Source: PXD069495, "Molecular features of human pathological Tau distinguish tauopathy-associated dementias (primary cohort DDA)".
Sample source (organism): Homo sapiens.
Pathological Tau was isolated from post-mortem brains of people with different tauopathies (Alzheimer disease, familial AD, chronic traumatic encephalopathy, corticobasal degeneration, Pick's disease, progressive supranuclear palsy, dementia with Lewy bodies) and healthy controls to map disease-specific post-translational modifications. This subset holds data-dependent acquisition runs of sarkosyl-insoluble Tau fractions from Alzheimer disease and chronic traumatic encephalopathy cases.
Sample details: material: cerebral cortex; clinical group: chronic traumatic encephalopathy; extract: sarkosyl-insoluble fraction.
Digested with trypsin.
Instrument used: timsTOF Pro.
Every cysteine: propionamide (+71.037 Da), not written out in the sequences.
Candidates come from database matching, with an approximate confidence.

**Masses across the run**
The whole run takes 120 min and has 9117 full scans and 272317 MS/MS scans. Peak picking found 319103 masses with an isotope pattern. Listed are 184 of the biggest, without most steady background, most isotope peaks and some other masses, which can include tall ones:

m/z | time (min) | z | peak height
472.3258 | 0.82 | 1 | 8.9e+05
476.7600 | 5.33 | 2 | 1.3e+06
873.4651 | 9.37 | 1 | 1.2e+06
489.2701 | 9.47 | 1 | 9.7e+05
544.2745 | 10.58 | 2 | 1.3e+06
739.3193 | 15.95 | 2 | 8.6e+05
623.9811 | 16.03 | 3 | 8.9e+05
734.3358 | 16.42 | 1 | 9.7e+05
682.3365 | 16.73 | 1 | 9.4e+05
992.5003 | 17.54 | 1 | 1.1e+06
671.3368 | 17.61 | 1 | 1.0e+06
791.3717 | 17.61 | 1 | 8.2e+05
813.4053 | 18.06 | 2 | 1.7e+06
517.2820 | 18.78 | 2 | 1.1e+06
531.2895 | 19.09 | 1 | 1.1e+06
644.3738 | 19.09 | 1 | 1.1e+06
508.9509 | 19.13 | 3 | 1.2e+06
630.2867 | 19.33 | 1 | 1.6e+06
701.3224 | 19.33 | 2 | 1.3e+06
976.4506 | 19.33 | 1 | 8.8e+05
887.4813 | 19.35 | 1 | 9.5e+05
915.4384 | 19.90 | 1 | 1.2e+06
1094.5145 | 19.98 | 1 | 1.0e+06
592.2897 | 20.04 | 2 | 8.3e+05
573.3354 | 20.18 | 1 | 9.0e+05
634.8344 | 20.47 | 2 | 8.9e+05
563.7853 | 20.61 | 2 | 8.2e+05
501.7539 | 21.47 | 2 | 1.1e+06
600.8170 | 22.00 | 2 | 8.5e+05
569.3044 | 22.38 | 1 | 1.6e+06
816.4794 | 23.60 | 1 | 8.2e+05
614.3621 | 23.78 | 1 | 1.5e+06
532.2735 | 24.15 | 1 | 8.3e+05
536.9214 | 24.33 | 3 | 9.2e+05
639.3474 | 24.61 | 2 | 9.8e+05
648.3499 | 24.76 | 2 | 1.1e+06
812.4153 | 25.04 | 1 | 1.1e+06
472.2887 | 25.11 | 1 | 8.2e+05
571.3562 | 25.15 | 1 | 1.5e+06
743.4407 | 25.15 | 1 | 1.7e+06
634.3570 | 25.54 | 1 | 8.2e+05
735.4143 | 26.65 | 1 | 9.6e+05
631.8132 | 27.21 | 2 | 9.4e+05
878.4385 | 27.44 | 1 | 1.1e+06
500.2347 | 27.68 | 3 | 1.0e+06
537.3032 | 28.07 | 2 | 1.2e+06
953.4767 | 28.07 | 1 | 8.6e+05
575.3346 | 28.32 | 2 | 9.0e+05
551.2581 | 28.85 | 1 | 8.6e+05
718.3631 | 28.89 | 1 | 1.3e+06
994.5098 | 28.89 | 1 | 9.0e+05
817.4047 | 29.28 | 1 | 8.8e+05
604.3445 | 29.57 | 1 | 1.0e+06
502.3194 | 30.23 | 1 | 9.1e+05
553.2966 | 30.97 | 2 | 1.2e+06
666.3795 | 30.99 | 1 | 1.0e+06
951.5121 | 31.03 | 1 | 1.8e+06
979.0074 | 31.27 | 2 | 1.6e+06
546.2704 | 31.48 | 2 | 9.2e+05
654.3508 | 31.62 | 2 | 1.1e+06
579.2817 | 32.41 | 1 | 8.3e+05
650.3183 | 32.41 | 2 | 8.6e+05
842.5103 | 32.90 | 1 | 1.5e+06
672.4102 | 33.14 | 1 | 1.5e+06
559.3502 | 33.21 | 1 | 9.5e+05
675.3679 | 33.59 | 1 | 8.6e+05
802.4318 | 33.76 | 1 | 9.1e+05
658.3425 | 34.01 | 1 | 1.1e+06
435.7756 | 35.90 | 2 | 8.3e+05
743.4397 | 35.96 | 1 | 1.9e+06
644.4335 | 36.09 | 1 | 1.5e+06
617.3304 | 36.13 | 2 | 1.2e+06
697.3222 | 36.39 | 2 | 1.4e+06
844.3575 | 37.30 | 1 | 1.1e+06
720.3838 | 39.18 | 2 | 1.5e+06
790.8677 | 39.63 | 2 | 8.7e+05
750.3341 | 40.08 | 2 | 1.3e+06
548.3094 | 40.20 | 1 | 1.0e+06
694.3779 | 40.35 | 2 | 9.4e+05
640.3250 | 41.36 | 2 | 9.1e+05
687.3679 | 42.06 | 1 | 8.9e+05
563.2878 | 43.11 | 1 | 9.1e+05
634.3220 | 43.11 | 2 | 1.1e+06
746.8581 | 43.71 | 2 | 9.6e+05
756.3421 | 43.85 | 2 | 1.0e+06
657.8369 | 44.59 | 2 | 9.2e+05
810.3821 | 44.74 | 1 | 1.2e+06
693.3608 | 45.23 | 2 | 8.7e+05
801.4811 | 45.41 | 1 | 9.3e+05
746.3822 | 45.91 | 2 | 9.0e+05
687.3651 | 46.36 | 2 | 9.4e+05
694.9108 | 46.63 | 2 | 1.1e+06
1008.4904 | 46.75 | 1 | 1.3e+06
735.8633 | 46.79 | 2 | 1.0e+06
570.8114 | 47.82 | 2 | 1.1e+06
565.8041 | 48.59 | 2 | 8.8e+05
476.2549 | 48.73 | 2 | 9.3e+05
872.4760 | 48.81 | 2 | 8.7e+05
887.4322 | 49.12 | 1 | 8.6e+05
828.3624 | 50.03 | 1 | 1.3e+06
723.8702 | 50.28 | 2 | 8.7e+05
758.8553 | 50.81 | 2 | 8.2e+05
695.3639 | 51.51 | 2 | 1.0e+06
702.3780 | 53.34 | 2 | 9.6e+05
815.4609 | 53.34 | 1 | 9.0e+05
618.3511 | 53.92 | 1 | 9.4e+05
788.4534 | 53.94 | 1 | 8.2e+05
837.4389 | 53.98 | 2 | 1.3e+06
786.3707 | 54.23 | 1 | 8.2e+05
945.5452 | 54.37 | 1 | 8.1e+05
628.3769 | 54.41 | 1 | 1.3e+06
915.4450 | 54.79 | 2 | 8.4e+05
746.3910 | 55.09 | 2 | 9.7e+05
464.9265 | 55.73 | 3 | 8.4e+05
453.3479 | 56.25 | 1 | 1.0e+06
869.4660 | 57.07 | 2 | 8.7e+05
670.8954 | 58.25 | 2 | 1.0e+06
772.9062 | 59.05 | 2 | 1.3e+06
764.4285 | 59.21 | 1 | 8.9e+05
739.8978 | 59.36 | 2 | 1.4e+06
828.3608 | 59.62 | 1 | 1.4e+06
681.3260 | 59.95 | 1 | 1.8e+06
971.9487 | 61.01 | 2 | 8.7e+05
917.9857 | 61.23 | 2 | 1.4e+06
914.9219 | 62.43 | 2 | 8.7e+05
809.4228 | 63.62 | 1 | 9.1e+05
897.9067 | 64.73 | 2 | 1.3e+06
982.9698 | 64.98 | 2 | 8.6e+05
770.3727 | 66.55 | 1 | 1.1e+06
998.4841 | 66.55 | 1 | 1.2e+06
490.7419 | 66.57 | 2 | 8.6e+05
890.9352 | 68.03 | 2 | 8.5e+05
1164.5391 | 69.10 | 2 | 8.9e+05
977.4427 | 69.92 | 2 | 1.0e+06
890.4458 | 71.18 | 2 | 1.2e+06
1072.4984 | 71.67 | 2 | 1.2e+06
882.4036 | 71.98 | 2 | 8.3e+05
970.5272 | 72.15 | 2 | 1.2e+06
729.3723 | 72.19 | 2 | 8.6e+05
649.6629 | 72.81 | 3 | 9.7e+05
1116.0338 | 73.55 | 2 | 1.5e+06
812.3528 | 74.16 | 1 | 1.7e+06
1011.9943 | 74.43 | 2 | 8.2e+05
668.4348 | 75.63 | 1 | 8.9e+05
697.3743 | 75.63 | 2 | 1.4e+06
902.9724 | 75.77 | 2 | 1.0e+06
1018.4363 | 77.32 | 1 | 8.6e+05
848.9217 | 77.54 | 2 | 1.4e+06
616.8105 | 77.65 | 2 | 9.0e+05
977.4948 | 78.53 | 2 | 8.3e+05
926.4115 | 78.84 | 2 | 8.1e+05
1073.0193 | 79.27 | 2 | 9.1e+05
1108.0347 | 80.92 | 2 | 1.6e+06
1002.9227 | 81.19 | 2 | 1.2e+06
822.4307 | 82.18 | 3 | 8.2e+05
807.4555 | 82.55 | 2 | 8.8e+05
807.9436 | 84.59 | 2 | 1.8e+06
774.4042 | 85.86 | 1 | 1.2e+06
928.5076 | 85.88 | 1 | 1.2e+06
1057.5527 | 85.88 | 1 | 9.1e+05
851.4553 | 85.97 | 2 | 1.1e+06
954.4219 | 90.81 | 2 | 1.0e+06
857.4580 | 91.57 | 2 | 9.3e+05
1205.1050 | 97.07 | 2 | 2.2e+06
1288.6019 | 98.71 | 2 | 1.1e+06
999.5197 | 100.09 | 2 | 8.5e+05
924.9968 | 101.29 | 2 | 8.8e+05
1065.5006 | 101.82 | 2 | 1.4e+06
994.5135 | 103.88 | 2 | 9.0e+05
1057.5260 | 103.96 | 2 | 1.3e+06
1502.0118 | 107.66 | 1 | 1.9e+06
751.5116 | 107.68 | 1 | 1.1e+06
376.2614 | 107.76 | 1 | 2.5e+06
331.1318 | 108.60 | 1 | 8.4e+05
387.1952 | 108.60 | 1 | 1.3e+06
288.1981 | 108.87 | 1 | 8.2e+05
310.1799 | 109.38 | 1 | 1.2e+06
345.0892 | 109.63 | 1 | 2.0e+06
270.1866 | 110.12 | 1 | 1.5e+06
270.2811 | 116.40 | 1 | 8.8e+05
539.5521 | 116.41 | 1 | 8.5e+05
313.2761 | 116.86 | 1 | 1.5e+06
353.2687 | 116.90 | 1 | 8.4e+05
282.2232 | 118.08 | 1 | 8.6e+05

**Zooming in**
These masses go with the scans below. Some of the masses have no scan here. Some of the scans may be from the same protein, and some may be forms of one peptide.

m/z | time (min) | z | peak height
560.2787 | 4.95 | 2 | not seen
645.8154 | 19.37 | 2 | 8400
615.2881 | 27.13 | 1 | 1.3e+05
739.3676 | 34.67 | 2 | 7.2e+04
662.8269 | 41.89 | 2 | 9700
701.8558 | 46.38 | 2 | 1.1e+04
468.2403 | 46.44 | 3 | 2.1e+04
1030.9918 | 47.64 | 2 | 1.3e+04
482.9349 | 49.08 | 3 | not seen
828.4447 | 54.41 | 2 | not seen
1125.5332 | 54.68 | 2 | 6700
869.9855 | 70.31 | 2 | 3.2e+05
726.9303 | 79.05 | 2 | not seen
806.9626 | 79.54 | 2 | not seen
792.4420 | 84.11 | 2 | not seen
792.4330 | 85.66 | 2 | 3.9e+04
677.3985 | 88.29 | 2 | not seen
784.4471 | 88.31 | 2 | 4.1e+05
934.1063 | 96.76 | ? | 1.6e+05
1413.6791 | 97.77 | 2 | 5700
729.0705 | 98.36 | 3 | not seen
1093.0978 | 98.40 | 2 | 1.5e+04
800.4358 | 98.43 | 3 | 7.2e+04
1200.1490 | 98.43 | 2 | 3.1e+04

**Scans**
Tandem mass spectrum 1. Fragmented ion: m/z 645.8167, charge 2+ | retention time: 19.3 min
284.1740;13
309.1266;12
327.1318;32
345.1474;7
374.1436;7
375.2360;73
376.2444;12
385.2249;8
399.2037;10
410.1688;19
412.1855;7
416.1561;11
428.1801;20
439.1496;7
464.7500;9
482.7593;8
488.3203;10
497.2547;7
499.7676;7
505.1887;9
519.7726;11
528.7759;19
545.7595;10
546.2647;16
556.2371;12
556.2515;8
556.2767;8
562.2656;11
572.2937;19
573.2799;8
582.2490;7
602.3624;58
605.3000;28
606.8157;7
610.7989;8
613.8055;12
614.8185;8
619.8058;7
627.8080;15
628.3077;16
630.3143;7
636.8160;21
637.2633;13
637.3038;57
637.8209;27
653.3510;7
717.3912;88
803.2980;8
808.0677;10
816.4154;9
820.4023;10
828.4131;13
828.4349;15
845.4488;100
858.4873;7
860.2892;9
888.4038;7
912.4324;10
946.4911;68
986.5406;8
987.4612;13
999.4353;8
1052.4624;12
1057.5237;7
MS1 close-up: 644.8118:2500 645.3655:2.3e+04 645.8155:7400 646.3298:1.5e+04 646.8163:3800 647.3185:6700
Explained peaks: 845.4488 y(7) | 717.3912 y(6) | 375.2360 y(3) | 946.4911 y(8) | 602.3624 y(5) | 637.3038 prec-NH3^2 | 327.1318 b(3)-H2O | 636.8160 prec-H2O^2 | 428.1801 b(4)-H2O | 528.7759 y(9)-H2O^2 | 572.2937 y(10)-H2O^2 | 556.2371 b(5)-H2O | 488.3203 y(4) | 464.7500 y(8)-H2O^2 | 999.4353 b(9)-H2O | 1057.5237 y(9)-NH3
Suggested sequence: ESQTQDNITVR
Chance of being right: 99%

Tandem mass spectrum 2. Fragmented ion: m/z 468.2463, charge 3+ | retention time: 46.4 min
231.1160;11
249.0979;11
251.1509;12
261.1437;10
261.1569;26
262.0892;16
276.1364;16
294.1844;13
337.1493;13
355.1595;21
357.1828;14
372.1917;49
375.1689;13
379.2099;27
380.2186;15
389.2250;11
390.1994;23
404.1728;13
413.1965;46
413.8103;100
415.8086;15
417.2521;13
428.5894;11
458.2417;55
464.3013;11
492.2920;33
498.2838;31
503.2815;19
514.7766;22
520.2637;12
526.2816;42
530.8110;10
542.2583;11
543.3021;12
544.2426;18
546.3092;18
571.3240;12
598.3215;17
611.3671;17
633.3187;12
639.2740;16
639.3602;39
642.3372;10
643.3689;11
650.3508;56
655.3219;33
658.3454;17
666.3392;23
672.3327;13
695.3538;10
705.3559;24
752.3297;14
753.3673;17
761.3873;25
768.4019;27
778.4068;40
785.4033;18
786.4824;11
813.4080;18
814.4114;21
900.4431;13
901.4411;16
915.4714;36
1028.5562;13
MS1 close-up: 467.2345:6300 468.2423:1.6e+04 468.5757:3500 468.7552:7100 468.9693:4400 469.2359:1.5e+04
Explained peaks: 650.3508 y(5) | 458.2417 y(7)^2 | 372.1917 y(3)-H2O | 413.1965 HQF internal | 526.2816 LHQF internal | 778.4068 y(6) | 915.4714 y(7) | 492.2920 LLHQ internal | 379.2099 LHQ internal | 261.1569 y(2) | 761.3873 y(6)-NH3 | 390.1994 y(3) | 514.7766 y(8)^2 | 503.2815 y(4) | 753.3673 b(6) | 658.3454 y(10)^2 | 262.0892 b(2) | 375.1689 b(3) | 1028.5562 y(8) | 900.4431 b(7) | 633.3187 y(5)-NH3 | 571.3240 y(9)^2
Suggested sequence: SCLLHQFIENK
Chance of being right: 99%

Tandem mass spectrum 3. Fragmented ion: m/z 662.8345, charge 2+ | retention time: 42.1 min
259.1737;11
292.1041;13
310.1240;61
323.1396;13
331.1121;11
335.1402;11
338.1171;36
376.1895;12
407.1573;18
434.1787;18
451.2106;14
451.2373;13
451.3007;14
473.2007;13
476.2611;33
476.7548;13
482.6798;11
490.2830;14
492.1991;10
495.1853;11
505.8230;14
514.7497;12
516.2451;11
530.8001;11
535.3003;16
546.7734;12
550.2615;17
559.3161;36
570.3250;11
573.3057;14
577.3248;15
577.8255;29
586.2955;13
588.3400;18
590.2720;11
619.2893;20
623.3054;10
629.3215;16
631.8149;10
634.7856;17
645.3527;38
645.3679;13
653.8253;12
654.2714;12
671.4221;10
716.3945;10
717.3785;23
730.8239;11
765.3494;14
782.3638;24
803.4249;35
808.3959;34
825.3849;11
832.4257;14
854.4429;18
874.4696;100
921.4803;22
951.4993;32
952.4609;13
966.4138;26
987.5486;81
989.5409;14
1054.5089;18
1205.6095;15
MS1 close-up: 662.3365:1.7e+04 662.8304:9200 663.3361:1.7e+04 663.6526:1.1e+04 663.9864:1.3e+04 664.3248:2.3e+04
Explained peaks: 874.4696 y(10) | 987.5486 y(11) | 310.1240 a(2) | 645.3527 y(7) | 338.1171 b(2) | 803.4249 y(9) | 588.3400 y(6) | 653.8253 prec-H2O^2 | 570.3250 y(6)-H2O | 716.3945 y(8)
Suggested sequence: CYIASAGADALAK
Chance of being right: 99%

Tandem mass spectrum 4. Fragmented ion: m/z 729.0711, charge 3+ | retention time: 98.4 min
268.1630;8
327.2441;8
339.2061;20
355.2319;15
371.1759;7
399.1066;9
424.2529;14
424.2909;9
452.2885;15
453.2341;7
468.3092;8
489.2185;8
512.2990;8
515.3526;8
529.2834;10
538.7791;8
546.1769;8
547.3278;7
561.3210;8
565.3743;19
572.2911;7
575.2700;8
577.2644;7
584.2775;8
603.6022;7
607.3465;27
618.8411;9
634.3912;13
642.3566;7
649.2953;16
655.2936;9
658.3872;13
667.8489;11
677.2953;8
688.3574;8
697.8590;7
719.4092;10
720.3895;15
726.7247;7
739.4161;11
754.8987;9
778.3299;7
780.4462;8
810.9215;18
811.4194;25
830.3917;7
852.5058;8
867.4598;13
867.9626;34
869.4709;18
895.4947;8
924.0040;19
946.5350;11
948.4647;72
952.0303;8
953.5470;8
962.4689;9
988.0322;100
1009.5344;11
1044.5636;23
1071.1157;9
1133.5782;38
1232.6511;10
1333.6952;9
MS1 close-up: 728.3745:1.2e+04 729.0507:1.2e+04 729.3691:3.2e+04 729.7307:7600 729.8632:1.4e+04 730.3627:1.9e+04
Explained peaks: 988.0322 y(18)^2 | 948.4647 y(8) | 1133.5782 y(10) | 607.3465 y(5) | 811.4194 y(14)^2+i | 1044.5636 y(19)^2 | 339.2061 b(4) | 924.0040 y(16)^2 | 565.3743 b(6) | 810.9215 y(14)^2 | 452.2885 b(5) | 355.2319 IGAI internal | 867.4598 y(15)^2 | 739.4161 b(7) | 1232.6511 y(11) | 1333.6952 y(12) | 655.2936 PEDIEA internal | 424.2909 a(5) | 852.5058 b(8) | 538.7791 y(9)^2 | 268.1630 b(3) | 953.5470 b(9)
Suggested sequence: PIGAIICITVGKPEDIEAFK
Chance of being right: 99%

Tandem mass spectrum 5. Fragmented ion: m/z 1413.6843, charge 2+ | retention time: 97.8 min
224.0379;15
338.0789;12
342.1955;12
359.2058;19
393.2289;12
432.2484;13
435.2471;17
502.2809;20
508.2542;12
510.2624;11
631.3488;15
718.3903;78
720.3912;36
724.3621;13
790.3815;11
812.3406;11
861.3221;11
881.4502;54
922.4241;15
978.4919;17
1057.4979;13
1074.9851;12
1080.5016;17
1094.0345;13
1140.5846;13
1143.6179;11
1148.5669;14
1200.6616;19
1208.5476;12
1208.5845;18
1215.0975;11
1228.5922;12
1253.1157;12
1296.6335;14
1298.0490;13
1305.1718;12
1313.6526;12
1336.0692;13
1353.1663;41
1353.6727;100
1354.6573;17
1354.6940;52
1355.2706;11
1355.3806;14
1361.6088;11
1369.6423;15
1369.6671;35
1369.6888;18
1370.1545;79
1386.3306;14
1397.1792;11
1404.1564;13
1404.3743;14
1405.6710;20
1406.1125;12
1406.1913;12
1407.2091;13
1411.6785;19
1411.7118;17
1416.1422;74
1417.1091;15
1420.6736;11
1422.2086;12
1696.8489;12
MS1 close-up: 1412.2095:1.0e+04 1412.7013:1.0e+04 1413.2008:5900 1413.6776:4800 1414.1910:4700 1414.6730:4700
Explained peaks: -
Suggested sequence: unidentified

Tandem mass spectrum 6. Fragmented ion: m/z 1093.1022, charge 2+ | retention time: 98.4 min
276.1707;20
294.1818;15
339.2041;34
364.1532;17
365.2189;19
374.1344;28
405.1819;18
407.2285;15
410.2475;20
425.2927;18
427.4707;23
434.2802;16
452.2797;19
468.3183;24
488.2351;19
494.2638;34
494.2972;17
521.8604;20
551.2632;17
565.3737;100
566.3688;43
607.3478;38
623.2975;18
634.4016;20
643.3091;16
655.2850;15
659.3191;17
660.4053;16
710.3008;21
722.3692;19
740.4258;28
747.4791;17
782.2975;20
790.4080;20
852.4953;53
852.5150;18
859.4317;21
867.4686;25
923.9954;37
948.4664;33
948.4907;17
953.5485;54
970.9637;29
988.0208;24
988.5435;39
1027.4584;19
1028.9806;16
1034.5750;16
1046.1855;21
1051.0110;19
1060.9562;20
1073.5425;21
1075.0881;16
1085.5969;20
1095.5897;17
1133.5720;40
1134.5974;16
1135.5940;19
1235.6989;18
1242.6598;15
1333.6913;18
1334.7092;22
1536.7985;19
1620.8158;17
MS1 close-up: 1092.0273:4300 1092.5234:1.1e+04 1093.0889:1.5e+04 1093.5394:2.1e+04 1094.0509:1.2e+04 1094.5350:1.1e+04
The same neutral mass as scan 4, at another charge and at about the same time. Shared peaks include scan 4's b(9), y(5), y(8), y(10), y(12), y(15)^2, y(16)^2 and y(18)^2.
Explained peaks: 565.3737 b(6) | 953.5485 b(9) | 852.4953 b(8) | 1133.5720 y(10) | 607.3478 y(5) | 923.9954 y(16)^2 | 339.2041 b(4) | 494.2638 y(4) | 948.4664 y(8) | 867.4686 y(15)^2 | 988.0208 y(18)^2 | 276.1707 y(2)-H2O | 365.2189 y(3) | 452.2797 b(5) | 722.3692 y(6) | 1333.6913 y(12) | 1620.8158 y(14) | 434.2802 b(5)-H2O | 294.1818 y(2)
Suggested sequence: PIGAIICITVGKPEDIEAFK
Chance of being right: 99%

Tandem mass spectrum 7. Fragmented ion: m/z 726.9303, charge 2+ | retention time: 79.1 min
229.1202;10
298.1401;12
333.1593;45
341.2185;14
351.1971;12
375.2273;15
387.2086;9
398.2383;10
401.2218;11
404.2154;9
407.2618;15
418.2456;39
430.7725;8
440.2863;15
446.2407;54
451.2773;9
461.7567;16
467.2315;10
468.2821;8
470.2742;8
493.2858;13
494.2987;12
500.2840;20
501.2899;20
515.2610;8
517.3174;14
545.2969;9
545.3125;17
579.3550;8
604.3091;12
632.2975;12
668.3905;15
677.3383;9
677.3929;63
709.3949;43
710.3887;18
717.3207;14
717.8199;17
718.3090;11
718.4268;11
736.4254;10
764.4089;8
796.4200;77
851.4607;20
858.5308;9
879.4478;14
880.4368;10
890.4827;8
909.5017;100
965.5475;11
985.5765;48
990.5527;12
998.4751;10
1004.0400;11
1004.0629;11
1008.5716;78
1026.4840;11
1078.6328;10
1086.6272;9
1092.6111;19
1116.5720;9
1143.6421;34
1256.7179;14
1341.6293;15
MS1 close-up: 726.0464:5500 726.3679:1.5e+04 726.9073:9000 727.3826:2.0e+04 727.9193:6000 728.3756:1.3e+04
Explained peaks: 677.3929 y(12)^2 | 985.5765 y(8) | 1143.6421 y(10) | 668.3905 y(12)-H2O^2 | 375.2273 y(3) | 440.2863 a(5) | 1256.7179 y(11) | 493.2858 y(8)^2 | 401.2218 LCI internal | 965.5475 b(9) | 1078.6328 b(10) | 1086.6272 y(9) | 468.2821 b(5)
Suggested sequence: VPLGTPLCIIVEK
Chance of being right: 99%

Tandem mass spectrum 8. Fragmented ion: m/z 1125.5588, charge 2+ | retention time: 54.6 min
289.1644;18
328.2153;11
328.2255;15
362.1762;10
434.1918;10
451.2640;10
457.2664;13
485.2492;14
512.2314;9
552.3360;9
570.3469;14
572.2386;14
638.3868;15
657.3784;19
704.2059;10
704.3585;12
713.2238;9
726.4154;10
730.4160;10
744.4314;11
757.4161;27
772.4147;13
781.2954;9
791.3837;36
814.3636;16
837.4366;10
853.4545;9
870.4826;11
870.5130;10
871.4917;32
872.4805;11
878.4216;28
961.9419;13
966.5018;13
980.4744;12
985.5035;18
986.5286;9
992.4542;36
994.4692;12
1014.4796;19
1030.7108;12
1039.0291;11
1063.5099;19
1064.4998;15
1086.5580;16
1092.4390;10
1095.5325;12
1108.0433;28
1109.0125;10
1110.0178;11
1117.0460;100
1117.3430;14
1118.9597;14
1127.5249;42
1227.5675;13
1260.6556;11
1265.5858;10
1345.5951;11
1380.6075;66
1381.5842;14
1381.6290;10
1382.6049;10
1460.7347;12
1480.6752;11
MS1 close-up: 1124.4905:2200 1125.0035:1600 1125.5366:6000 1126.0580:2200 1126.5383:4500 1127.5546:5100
Explained peaks: 1117.0460 prec-NH3^2 | 1380.6075 y(12) | 791.3837 y(6) | 992.4542 y(8) | 878.4216 y(7) | 1063.5099 y(9) | 657.3784 b(6) | 985.5035 b(9) | 289.1644 y(2) | 1086.5580 b(10) | 328.2255 b(3) | 570.3469 b(5) | 457.2664 LTLE internal | 961.9419 y(17)^2 | 704.3585 y(5) | 870.4826 b(8) | 1265.5858 y(11) | 552.3360 b(5)-H2O | 853.4545 b(8)-NH3
Suggested sequence: ILTLESNVDTTANSSCQINR
Chance of being right: 99%

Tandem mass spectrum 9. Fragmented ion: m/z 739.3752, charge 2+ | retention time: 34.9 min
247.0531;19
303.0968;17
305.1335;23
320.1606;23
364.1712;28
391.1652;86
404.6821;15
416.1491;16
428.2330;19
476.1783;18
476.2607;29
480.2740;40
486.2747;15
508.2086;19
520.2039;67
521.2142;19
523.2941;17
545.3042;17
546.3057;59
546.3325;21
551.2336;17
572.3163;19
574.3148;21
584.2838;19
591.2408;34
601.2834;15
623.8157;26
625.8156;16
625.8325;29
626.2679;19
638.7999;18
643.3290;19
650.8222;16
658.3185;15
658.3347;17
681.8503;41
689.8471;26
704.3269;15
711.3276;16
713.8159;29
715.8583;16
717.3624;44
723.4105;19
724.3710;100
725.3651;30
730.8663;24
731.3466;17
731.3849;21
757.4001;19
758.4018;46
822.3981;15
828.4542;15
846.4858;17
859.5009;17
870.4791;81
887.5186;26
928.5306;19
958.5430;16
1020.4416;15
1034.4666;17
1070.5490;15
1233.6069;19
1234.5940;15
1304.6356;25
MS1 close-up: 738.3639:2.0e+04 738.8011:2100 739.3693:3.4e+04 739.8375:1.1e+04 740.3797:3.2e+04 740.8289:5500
Explained peaks: 391.1652 b(3) | 870.4791 y(7)-NH3 | 520.2039 b(4) | 546.3057 y(4) | 591.2408 b(5) | 625.8325 y(10)^2 | 689.8471 y(11)^2 | 887.5186 y(7) | 730.8663 prec-NH3^2 | 428.2330 y(3)-NH3 | 757.4001 y(6)-NH3 | 1233.6069 y(10)-NH3 | 658.3347 y(5)-NH3 | 958.5430 y(8) | 704.3269 b(6) | 1070.5490 y(9)-NH3
Suggested sequence: [Formyl]-AQYEALVETNRR
Chance of being right: 90%

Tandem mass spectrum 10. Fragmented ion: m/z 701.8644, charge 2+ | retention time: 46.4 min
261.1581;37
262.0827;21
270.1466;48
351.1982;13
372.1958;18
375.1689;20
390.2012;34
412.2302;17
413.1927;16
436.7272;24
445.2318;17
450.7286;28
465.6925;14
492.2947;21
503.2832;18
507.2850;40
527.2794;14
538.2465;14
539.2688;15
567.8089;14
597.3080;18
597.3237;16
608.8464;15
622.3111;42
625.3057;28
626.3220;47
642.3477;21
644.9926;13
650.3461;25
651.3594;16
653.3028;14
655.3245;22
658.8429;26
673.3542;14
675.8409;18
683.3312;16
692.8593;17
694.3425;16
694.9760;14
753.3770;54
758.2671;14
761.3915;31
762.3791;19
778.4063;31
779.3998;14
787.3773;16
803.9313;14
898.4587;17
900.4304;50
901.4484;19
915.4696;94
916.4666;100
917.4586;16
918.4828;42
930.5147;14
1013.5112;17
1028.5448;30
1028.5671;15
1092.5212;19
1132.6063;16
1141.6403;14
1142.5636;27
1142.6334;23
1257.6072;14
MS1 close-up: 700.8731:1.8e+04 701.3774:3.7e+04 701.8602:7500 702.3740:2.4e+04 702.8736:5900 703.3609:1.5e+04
The same neutral mass as scan 2, in a different charge state and at about the same time. The peaks in common include that scan's b(7), y(2), y(3), y(4), y(5), y(6), y(7) and y(8).
Explained peaks: 916.4666 y(7)+i | 915.4696 y(7) | 753.3770 b(6) | 900.4304 b(7) | 261.1581 y(2) | 390.2012 y(3) | 761.3915 y(6)-NH3 | 778.4063 y(6) | 1028.5448 y(8) | 625.3057 b(5) | 450.7286 b(7)^2 | 1142.5636 b(9) | 650.3461 y(5) | 492.2947 LLHQ internal | 262.0827 b(2) | 375.1689 b(3) | 503.2832 y(4) | 692.8593 prec-H2O^2 | 1013.5112 b(8) | 898.4587 y(7)-NH3 | 413.1927 HQF internal | 1141.6403 y(9)
Suggested sequence: SCLLHQFIENK
Chance of being right: 99%

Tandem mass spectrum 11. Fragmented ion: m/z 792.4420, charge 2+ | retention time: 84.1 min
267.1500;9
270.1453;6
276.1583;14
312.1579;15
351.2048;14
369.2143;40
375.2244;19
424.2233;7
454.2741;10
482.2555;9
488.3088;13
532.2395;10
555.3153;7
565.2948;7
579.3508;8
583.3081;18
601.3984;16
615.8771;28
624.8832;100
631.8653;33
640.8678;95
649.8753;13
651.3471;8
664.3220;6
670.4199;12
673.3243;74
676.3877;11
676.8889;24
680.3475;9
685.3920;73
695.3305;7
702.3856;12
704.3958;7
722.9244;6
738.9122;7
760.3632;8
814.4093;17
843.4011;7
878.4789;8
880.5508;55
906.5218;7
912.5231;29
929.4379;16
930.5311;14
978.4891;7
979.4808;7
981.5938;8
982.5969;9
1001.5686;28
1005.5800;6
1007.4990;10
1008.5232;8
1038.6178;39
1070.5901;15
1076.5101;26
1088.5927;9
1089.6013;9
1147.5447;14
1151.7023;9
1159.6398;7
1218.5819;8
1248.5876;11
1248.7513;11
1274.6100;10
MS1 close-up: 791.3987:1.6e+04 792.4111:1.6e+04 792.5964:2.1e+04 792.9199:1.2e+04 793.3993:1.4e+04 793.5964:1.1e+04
Explained peaks: 685.3920 y(12)^2 | 369.2143 PLGT internal | 1001.5686 y(8) | 676.8889 y(12)-NH3^2 | 375.2244 y(3) | 583.3081 b(6) | 601.3984 y(5) | 312.1579 b(3) | 276.1583 y(2) | 488.3088 y(4) | 676.3877 y(12)-H2O^2 | 482.2555 b(5) | 1159.6398 y(10) | 565.2948 b(6)-H2O | 555.3153 a(6)
Suggested sequence: DVPLGTP[Oxidation]LCIIVEK
Chance of being right: 75%

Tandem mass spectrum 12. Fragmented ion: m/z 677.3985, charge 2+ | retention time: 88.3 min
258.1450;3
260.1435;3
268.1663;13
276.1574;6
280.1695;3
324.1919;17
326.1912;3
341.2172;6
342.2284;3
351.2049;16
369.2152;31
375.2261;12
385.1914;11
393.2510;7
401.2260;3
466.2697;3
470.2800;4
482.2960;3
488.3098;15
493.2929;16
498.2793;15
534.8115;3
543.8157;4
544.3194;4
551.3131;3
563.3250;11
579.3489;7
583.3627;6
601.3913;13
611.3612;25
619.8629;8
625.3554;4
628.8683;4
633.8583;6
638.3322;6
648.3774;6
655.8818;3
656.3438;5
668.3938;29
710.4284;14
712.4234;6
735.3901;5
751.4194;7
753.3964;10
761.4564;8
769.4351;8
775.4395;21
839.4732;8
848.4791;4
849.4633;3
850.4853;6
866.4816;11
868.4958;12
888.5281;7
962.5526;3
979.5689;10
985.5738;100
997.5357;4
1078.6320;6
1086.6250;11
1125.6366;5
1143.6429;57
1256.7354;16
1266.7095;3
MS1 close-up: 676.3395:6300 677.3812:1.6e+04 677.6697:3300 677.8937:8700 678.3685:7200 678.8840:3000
Relative to scan 7, this peptide measures about 99.06 Da lighter. Shared peaks include that scan's y(3), y(8), y(8)^2, y(9), y(10) and y(11). Moved by the same mass: scan 7's b(5) to 369.2152 (b(4) here), b(9) to 866.4816 (b(8) here), b(10) to 979.5689 (b(9) here).
Explained peaks: 985.5738 y(8) | 1143.6429 y(10) | 369.2152 b(4) | 668.3938 prec-H2O^2 | 611.3612 PLCII internal | 775.4395 y(6) | 351.2049 b(4)-H2O | 493.2929 y(8)^2 | 1256.7354 y(11) | 498.2793 PLCI internal | 488.3098 y(4) | 710.4284 PLCIIV internal | 268.1663 b(3) | 601.3913 y(5) | 375.2261 y(3) | 385.1914 PLC internal | 866.4816 b(8) | 1086.6250 y(9) | 563.3250 y(10)-H2O^2 | 979.5689 b(9) | 753.3964 b(7) | 619.8629 y(11)-H2O^2 | 888.5281 y(7) | 579.3489 b(6) | 1078.6320 b(10) | 276.1574 y(2) | 341.2172 a(4) | 1125.6366 y(10)-H2O | 735.3901 b(7)-H2O | 544.3194 y(9)^2+i | 543.8157 y(9)^2 | 628.8683 y(11)^2 | 848.4791 b(8)-H2O | 534.8115 y(9)-H2O^2 | 258.1450 y(2)-H2O | 466.2697 b(5)
Suggested sequence: PLGTPLCIIVEK
Chance of being right: 99%

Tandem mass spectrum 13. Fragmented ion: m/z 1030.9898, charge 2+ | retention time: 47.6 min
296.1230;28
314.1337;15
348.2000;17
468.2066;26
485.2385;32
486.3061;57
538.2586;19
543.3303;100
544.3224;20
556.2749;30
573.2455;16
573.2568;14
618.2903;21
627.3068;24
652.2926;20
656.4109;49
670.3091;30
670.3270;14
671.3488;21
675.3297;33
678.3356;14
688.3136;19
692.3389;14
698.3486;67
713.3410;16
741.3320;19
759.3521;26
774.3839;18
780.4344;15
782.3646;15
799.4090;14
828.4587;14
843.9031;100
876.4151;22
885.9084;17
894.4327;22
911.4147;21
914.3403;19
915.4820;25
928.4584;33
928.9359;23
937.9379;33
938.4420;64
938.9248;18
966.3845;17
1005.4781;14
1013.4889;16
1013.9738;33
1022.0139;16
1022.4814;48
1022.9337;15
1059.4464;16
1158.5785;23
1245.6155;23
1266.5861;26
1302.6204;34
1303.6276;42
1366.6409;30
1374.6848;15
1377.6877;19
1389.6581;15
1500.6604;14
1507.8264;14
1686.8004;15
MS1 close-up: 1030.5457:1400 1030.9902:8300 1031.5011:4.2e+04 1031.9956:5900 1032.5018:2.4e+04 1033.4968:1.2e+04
Explained peaks: 843.9031 y(17)^2 | 543.3303 y(5) | 938.4420 y(19)^2+i | 486.3061 y(4) | 656.4109 y(6) | 1022.4814 prec-NH3^2 | 1303.6276 y(13)+i | 1302.6204 y(13) | 937.9379 y(19)^2 | 670.3091 b(7)-H2O | 296.1230 PSE-H2O internal | 759.3521 b(8) | 915.4820 y(9) | 928.9359 y(19)-H2O^2 | 1158.5785 y(11) | 1245.6155 y(12) | 894.4327 y(18)^2 | 741.3320 b(8)-H2O | 688.3136 b(7) | 885.9084 y(18)-NH3^2 | 1013.4889 y(10)-NH3 | 1686.8004 y(17) | 314.1337 PSE internal | 678.3356 y(14)-H2O^2 | 1500.6604 b(16)-H2O | 828.4587 y(8)
Suggested sequence: SVSTPSEAGSQDSGDLGPLTR
Chance of being right: 99%

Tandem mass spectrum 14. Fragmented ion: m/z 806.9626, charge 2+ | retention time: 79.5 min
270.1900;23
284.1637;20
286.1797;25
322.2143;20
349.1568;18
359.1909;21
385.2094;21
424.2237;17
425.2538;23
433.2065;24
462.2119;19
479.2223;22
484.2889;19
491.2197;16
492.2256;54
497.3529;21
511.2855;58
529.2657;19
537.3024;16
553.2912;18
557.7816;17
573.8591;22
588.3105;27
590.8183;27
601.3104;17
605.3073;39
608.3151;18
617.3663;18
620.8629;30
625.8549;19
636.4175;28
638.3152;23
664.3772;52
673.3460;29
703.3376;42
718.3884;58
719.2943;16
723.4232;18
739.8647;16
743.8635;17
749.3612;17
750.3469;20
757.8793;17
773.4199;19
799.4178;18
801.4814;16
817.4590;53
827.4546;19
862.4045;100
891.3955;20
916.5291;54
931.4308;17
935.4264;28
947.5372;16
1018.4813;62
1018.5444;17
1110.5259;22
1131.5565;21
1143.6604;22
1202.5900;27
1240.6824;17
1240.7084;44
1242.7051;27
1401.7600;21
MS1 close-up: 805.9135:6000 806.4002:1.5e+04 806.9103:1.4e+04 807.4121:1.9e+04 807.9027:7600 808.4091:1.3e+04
Explained peaks: 718.3884 y(6) | 492.2256 y(4) | 916.5291 y(8) | 817.4590 y(7) | 664.3772 y(12)^2 | 1240.7084 y(11) | 605.3073 y(5) | 620.8629 y(11)^2 | 286.1797 b(3) | 1143.6604 y(10)
Suggested sequence: TLASPNIVVILCGNK
Chance of being right: 99%

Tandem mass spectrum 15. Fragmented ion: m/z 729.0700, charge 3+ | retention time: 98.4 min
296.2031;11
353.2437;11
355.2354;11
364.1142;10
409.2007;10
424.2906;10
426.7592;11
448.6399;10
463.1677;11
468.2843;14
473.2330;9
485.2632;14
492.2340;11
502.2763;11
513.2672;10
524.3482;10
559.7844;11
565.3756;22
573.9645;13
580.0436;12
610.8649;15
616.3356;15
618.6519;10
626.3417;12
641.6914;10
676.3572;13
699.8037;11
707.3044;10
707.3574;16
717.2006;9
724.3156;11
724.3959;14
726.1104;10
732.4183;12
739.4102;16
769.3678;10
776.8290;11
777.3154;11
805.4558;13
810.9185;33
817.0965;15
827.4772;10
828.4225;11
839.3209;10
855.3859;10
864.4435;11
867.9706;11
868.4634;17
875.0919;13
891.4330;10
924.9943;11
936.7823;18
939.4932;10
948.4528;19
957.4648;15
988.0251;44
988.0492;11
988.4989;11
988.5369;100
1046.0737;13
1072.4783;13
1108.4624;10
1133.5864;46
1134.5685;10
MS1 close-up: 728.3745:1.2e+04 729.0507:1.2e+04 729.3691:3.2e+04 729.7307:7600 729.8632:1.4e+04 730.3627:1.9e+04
The same neutral mass as scan 6, in a different charge state and at about the same time. The peaks in common include scan 6's b(6), y(8), y(10) and y(18)^2.
Explained peaks: 1133.5864 y(10) | 988.0251 y(18)^2 | 810.9185 y(14)^2 | 565.3756 b(6) | 948.4528 y(8) | 739.4102 b(7) | 610.8649 b(12)-NH3^2 | 732.4183 b(14)^2 | 355.2354 IGAI internal
Suggested sequence: PIGAIICITVGKPEDIEAFK
Chance of being right: 70%

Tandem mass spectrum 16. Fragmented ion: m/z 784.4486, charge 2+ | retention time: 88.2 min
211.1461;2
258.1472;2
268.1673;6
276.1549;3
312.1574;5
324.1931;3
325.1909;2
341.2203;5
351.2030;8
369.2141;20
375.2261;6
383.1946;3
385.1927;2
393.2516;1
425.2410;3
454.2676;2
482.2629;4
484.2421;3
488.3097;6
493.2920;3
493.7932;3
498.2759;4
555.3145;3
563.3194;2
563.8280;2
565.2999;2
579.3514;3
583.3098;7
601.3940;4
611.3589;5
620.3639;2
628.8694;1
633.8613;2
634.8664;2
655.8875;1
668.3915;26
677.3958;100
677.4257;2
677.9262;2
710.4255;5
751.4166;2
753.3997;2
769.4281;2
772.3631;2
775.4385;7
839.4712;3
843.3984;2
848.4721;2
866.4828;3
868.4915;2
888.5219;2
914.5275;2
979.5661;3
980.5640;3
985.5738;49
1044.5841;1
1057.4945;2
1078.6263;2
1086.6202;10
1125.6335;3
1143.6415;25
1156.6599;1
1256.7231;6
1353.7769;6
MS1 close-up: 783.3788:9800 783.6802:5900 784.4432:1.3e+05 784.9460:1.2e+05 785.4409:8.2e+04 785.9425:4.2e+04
Relative to scan 7, the neutral mass is about 115.04 Da heavier. Recurring here: that scan's y(3), y(8), y(8)^2, y(9), y(10), y(11) and y(12)^2. Shifted by that mass: that scan's b(5) to 583.3098 (b(6) here).
Explained peaks: 677.3958 y(12)^2 | 985.5738 y(8) | 668.3915 y(12)-H2O^2 | 1143.6415 y(10) | 369.2141 PLGT internal | 1086.6202 y(9) | 583.3098 b(6) | 775.4385 y(6) | 1353.7769 y(12) | 488.3097 y(4) | 1256.7231 y(11) | 375.2261 y(3) | 268.1673 PLG internal | 312.1574 b(3) | 611.3589 PLCII internal | 710.4255 PLCIIV internal | 498.2759 PLCI internal | 601.3940 y(5) | 482.2629 b(5) | 493.7932 y(8)^2+i | 493.2920 y(8)^2 | 276.1549 y(2) | 555.3145 a(6) | 1125.6335 y(10)-H2O | 425.2410 b(4) | 579.3514 PLGTPL internal | 888.5219 y(7) | 563.3194 y(10)-H2O^2 | 620.3639 y(11)-NH3^2 | 565.2999 b(6)-H2O | 454.2676 a(5) | 258.1472 y(2)-H2O | 385.1927 PLC internal | 211.1461 PL internal | 628.8694 y(11)^2
Suggested sequence: DVPLGTPLCIIVEK
Chance of being right: 99%

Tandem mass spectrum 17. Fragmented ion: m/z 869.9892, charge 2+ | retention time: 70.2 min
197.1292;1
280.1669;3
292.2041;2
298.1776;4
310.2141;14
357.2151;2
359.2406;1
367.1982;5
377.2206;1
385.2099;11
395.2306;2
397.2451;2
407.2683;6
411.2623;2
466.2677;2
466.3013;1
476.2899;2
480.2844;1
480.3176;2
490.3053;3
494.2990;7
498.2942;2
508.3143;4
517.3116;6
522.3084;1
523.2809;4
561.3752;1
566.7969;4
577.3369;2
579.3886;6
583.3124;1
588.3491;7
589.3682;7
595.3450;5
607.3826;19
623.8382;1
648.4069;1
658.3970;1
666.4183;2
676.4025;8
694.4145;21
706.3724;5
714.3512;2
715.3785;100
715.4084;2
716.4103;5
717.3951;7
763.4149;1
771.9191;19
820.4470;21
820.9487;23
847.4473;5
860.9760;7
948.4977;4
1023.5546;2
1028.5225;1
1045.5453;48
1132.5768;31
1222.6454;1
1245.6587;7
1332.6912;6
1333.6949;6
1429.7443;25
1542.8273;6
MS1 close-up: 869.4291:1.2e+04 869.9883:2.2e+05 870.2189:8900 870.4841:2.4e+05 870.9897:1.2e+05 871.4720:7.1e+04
Explained peaks: 715.3785 y(14)^2 | 1045.5453 y(10) | 1132.5768 y(11) | 1429.7443 y(14) | 820.9487 y(16)^2+i | 694.4145 b(7) | 820.4470 y(16)^2 | 771.9191 y(15)^2 | 607.3826 b(6) | 310.2141 b(3) | 385.2099 PSLS internal | 676.4025 b(7)-H2O | 1245.6587 y(12) | 494.2990 b(5) | 860.9760 prec-H2O^2 | 589.3682 b(6)-H2O | 588.3491 y(6) | 579.3886 a(6) | 407.2683 b(4) | 517.3116 y(5) | 1333.6949 y(13)+i | 1332.6912 y(13) | 1542.8273 y(15) | 595.3450 PLPSLS internal | 706.3724 y(14)-H2O^2 | 847.4473 y(8) | 716.4103 y(7) | 508.3143 PLPSL internal | 523.2809 y(10)^2 | 948.4977 y(9) | 298.1776 LPS internal | 566.7969 y(11)^2 | 280.1669 LPS-H2O internal | 666.4183 a(7) | 395.2306 PLPS internal | 411.2623 LPSL internal | 292.2041 b(3)-H2O | 1023.5546 b(10) | 476.2899 b(5)-H2O | 359.2406 y(3) | 763.4149 y(15)-NH3^2 | 583.3124 PSLSPT internal | 466.3013 a(5) | 1222.6454 b(12) | 197.1292 b(2) | 1028.5225 y(10)-NH3
Suggested sequence: VPLPSLSPTMQAGTIAR
Chance of being right: 99%

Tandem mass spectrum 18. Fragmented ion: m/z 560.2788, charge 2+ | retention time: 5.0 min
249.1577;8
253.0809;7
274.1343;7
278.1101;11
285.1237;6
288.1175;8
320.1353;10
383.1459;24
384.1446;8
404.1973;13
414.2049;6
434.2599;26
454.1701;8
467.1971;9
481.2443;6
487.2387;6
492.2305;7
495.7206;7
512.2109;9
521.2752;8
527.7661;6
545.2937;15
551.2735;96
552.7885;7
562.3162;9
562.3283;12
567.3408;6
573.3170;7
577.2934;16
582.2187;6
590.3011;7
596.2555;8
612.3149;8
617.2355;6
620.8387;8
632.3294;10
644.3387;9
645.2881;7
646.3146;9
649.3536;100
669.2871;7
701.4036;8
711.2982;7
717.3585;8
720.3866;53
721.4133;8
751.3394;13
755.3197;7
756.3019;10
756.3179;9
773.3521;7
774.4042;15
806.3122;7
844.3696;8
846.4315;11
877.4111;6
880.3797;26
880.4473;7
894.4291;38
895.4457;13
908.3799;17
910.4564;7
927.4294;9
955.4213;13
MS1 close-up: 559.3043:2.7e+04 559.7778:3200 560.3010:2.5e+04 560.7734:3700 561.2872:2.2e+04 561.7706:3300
Explained peaks: 649.3536 y(6) | 551.2735 prec-H2O^2 | 720.3866 y(7) | 894.4291 y(8) | 434.2599 y(4) | 545.2937 y(5)-NH3 | 955.4213 b(9)-H2O | 756.3019 b(7)-NH3 | 632.3294 y(6)-NH3 | 562.3162 y(5) | 454.1701 b(4)-NH3 | 755.3197 b(7)-H2O | 877.4111 y(8)-NH3 | 487.2387 y(9)-H2O^2
Suggested sequence: QPCASQSSLK
Chance of being right: 99%

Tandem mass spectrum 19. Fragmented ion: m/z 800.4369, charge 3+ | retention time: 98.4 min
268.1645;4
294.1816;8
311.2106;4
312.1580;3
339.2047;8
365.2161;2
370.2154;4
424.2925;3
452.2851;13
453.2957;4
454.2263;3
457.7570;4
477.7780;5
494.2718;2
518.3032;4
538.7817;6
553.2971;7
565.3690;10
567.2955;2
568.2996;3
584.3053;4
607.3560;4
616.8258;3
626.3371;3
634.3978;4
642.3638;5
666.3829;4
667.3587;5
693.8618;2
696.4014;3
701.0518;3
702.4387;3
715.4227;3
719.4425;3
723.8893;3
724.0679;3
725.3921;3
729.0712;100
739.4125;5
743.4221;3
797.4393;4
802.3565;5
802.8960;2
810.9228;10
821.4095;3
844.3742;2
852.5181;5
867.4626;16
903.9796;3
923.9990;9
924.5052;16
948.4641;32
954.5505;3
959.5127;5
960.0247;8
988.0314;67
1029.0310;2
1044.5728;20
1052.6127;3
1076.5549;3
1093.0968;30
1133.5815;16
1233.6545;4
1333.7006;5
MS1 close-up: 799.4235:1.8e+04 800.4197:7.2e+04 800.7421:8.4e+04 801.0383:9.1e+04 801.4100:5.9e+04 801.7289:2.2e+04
Against scan 4, the neutral mass is about 214.10 Da heavier. Recurring here: scan 4's y(9)^2, y(10), y(12), y(14)^2, y(15)^2, y(16)^2, y(18)^2 and y(19)^2. Shifted by that mass: scan 4's b(4) to 553.2971 (b(6) here), b(5) to 666.3829 (b(7) here).
Explained peaks: 729.0712 y(20)^3 | 988.0314 y(18)^2 | 948.4641 y(8) | 1093.0968 y(20)^2 | 1044.5728 y(19)^2 | 924.5052 y(16)^2+i | 1133.5815 y(10) | 867.4626 y(15)^2 | 452.2851 PIGAI internal | 810.9228 y(14)^2 | 565.3690 PIGAII internal | 923.9990 y(16)^2 | 339.2047 PIGA internal | 294.1816 y(2) | 553.2971 b(6) | 538.7817 y(9)^2 | 959.5127 y(17)^2 | 667.3587 y(12)^2 | 1333.7006 y(12) | 607.3560 y(5) | 268.1645 PIG internal | 666.3829 b(7) | 312.1580 b(3) | 1076.5549 y(9) | 616.8258 y(11)^2 | 723.8893 y(13)^2 | 567.2955 y(10)^2 | 365.2161 y(3)
Suggested sequence: DVPIGAIICITVGKPEDIEAFK
Chance of being right: 99%

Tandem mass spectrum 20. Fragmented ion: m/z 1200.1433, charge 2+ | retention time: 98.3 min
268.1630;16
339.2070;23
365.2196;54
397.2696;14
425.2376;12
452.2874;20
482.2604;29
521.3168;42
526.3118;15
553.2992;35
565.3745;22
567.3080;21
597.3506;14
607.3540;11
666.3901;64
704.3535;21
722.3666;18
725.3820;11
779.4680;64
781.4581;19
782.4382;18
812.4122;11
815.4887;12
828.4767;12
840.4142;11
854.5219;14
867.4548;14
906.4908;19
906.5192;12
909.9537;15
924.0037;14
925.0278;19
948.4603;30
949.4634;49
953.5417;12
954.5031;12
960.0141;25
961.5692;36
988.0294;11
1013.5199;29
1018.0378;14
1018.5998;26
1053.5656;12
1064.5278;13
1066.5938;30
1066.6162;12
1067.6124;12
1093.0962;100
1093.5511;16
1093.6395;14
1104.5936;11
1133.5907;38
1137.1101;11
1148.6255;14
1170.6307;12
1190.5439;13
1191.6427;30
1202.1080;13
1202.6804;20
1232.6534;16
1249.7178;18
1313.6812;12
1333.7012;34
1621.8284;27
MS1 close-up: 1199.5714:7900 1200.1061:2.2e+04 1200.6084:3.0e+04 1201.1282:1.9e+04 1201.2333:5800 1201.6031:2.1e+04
The same neutral mass as scan 19, at another charge and at about the same time. The peaks in common include scan 19's y(5), y(8), y(10), y(12), y(15)^2, y(16)^2, y(18)^2 and y(20)^2.
Explained peaks: 1093.0962 y(20)^2 | 779.4680 b(8) | 666.3901 b(7) | 365.2196 y(3) | 1133.5907 y(10) | 553.2992 b(6) | 1333.7012 y(12) | 1066.5938 b(10) | 948.4603 y(8) | 1191.6427 prec-NH3^2 | 482.2604 b(5) | 565.3745 PIGAII internal | 704.3535 y(6)-H2O | 452.2874 PIGAI internal | 722.3666 y(6) | 1232.6534 y(11) | 924.0037 y(16)^2 | 867.4548 y(15)^2 | 1018.0378 b(19)^2 | 1053.5656 b(20)^2 | 425.2376 b(4) | 988.0294 y(18)^2 | 607.3540 y(5)
Suggested sequence: DVPIGAIICITVGKPEDIEAFK
Chance of being right: 99%

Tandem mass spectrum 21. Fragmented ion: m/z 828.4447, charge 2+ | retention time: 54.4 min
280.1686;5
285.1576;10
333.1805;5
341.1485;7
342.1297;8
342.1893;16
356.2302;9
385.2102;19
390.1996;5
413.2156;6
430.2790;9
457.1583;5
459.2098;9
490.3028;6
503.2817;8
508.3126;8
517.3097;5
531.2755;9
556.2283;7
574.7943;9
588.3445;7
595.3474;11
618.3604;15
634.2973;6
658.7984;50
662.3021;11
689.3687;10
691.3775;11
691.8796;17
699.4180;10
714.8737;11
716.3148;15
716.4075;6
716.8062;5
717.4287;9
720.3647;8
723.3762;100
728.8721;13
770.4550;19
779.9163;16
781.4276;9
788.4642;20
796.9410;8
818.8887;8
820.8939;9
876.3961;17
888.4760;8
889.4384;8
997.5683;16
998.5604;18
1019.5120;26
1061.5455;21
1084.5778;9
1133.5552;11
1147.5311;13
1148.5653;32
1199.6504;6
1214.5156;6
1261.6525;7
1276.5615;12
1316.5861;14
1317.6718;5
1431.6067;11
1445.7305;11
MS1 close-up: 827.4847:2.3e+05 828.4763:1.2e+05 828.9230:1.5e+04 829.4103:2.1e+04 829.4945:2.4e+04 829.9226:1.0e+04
Against scan 17, this peptide measures about 83.09 Da lighter. Shared peaks include that scan's y(5), y(6) and y(7).
Explained peaks: 723.3762 y(14)^2 | 1148.5653 y(11) | 1061.5455 y(10) | 385.2102 PSLS internal | 691.8796 y(14)-CH4SO^2+i | 779.9163 y(15)^2 | 1445.7305 y(14) | 691.3775 y(14)-CH4SO^2 | 595.3474 b(6) | 714.8737 y(14)-NH3^2 | 531.2755 y(10)^2 | 1084.5778 y(11)-CH4SO | 574.7943 y(11)^2 | 508.3126 b(5) | 1261.6525 y(12) | 588.3445 y(6) | 490.3028 b(5)-H2O | 716.4075 y(7) | 517.3097 y(5)
Suggested sequence: PLPSLSPTM[Oxidation]QAGTIAR
Chance of being right: 95%

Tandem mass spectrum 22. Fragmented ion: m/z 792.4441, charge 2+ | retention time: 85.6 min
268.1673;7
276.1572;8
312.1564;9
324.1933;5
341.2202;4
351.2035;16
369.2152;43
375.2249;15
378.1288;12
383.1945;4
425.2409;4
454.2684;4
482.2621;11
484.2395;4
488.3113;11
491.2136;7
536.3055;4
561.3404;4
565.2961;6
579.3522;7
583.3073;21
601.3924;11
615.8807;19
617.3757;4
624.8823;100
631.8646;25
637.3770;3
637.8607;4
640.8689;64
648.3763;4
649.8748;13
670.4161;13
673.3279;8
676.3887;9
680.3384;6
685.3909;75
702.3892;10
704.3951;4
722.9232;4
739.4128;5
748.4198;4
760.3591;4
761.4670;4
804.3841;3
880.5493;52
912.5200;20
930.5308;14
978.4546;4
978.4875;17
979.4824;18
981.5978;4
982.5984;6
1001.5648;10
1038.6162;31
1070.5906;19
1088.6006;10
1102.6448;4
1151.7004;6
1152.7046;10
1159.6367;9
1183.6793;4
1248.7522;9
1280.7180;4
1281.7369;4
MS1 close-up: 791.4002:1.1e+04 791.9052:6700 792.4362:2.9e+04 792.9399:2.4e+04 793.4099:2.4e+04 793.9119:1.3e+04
Against scan 16, the neutral mass is about 15.99 Da heavier. Recurring here: scan 16's b(3), b(4), b(5), b(6), y(2), y(3), y(4) and y(5). Shifted by that mass, divided by the ion's charge: that scan's y(8) to 1001.5648, y(10) to 1159.6367, y(12)^2 to 685.3909.
Explained peaks: 685.3909 y(12)^2 | 369.2152 PLGT internal | 583.3073 b(6) | 375.2249 y(3) | 601.3924 y(5) | 482.2621 b(5) | 488.3113 y(4) | 1001.5648 y(8) | 312.1564 b(3) | 1159.6367 y(10) | 676.3887 y(12)-H2O^2 | 276.1572 y(2) | 268.1673 PLG internal | 565.2961 b(6)-H2O | 425.2409 b(4) | 454.2684 a(5)
Suggested sequence: DVPLGTP[Oxidation]LCIIVEK
Chance of being right: 75%

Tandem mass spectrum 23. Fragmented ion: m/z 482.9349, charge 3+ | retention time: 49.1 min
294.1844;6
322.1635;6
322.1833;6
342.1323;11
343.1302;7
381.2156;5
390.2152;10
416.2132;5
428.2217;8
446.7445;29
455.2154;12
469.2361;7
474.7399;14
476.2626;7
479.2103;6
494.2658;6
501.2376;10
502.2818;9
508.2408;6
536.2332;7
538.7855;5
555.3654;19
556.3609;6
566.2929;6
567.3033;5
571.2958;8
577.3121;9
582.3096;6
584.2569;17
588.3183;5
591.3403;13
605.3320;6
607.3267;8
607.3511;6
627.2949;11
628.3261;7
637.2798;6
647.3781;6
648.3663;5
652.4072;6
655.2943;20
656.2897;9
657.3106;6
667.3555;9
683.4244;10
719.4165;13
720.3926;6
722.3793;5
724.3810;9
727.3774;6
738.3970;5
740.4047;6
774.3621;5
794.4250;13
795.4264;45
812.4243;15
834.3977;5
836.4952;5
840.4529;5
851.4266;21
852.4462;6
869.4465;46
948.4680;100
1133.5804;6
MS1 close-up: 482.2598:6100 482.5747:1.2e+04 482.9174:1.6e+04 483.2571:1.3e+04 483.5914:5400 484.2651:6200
Compared with scan 6, this peptide measures about 738.41 Da lighter. Recurring here: scan 6's y(2), y(4), y(5), y(6), y(8) and y(10).
Explained peaks: 948.4680 y(8) | 851.4266 y(7) | 655.2943 PEDIEA internal | 584.2569 PEDIE internal | 474.7399 y(8)^2 | 455.2154 PEDI internal | 342.1323 PED internal | 667.3555 y(12)^2 | 577.3121 b(11)^2 | 476.2626 y(4)-H2O | 494.2658 y(4) | 1133.5804 y(10) | 294.1844 y(2) | 607.3511 y(5) | 722.3793 y(6) | 840.4529 b(8) | 538.7855 y(9)^2 | 834.3977 y(7)-NH3 | 567.3033 y(10)^2
Suggested sequence: ITVGKPEDIEAFK
Chance of being right: 99%

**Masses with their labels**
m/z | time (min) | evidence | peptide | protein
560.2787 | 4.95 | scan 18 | QPCASQSSLK | UPF1
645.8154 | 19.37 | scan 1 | ESQTQDNITVR | UPF1
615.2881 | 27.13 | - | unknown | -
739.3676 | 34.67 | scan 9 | [Formyl]-AQYEALVETNRR | -
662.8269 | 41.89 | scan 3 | CYIASAGADALAK | STRN
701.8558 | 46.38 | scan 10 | SCLLHQFIENK | RAB4B
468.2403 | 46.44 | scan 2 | SCLLHQFIENK | RAB4B
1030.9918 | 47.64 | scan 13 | SVSTPSEAGSQDSGDLGPLTR | DYNC1I1
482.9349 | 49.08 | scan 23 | ITVGKPEDIEAFK | DLAT
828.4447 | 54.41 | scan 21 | PLPSLSPTM[Oxidation]QAGTIAR | DLAT
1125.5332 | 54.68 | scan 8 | ILTLESNVDTTANSSCQINR | STRN
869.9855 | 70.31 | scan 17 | VPLPSLSPTMQAGTIAR | DLAT
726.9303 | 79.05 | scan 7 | VPLGTPLCIIVEK | DLAT
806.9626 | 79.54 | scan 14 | TLASPNIVVILCGNK | RAB4B
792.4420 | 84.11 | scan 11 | DVPLGTP[Oxidation]LCIIVEK (uncertain) | DLAT, if the peptide is right
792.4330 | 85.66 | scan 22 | DVPLGTP[Oxidation]LCIIVEK (uncertain) | DLAT, if the peptide is right
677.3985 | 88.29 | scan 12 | PLGTPLCIIVEK | DLAT
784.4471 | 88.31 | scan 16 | DVPLGTPLCIIVEK | DLAT
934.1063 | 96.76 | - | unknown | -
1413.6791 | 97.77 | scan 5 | unknown | -
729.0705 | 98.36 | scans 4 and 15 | PIGAIICITVGKPEDIEAFK | DLAT
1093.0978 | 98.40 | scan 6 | PIGAIICITVGKPEDIEAFK | DLAT
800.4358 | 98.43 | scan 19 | DVPIGAIICITVGKPEDIEAFK | DLAT
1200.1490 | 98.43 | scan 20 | DVPIGAIICITVGKPEDIEAFK | DLAT

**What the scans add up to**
- Scans 1 and 18: 2 peptides of Regulator of nonsense transcripts 1 (UPF1, Q92900). These scans cover residues 211-220 and 322-332 of its 1129 residues.
- Scans 2, 10 and 14: 2 peptides of Ras-related protein Rab-4B (RAB4B, P61018). These scans cover residues 22-32 and 108-122 of its 213 residues.
- Scans 3 and 8: 2 peptides of Striatin (STRN, O43815). These scans cover residues 650-669 and 765-777 of its 780 residues.
- Scans 4, 6, 7, 12, 16, 17, 19, 20, 21 and 23: 8 peptides of Dihydrolipoyllysine-residue acetyltransferase component of pyruvate dehydrogenase complex, mitochondrial (DLAT, P10515). These scans cover residues 94-110, 156-177 and 283-296 of its 647 residues. Scans 11, 15 and 22 may belong here too.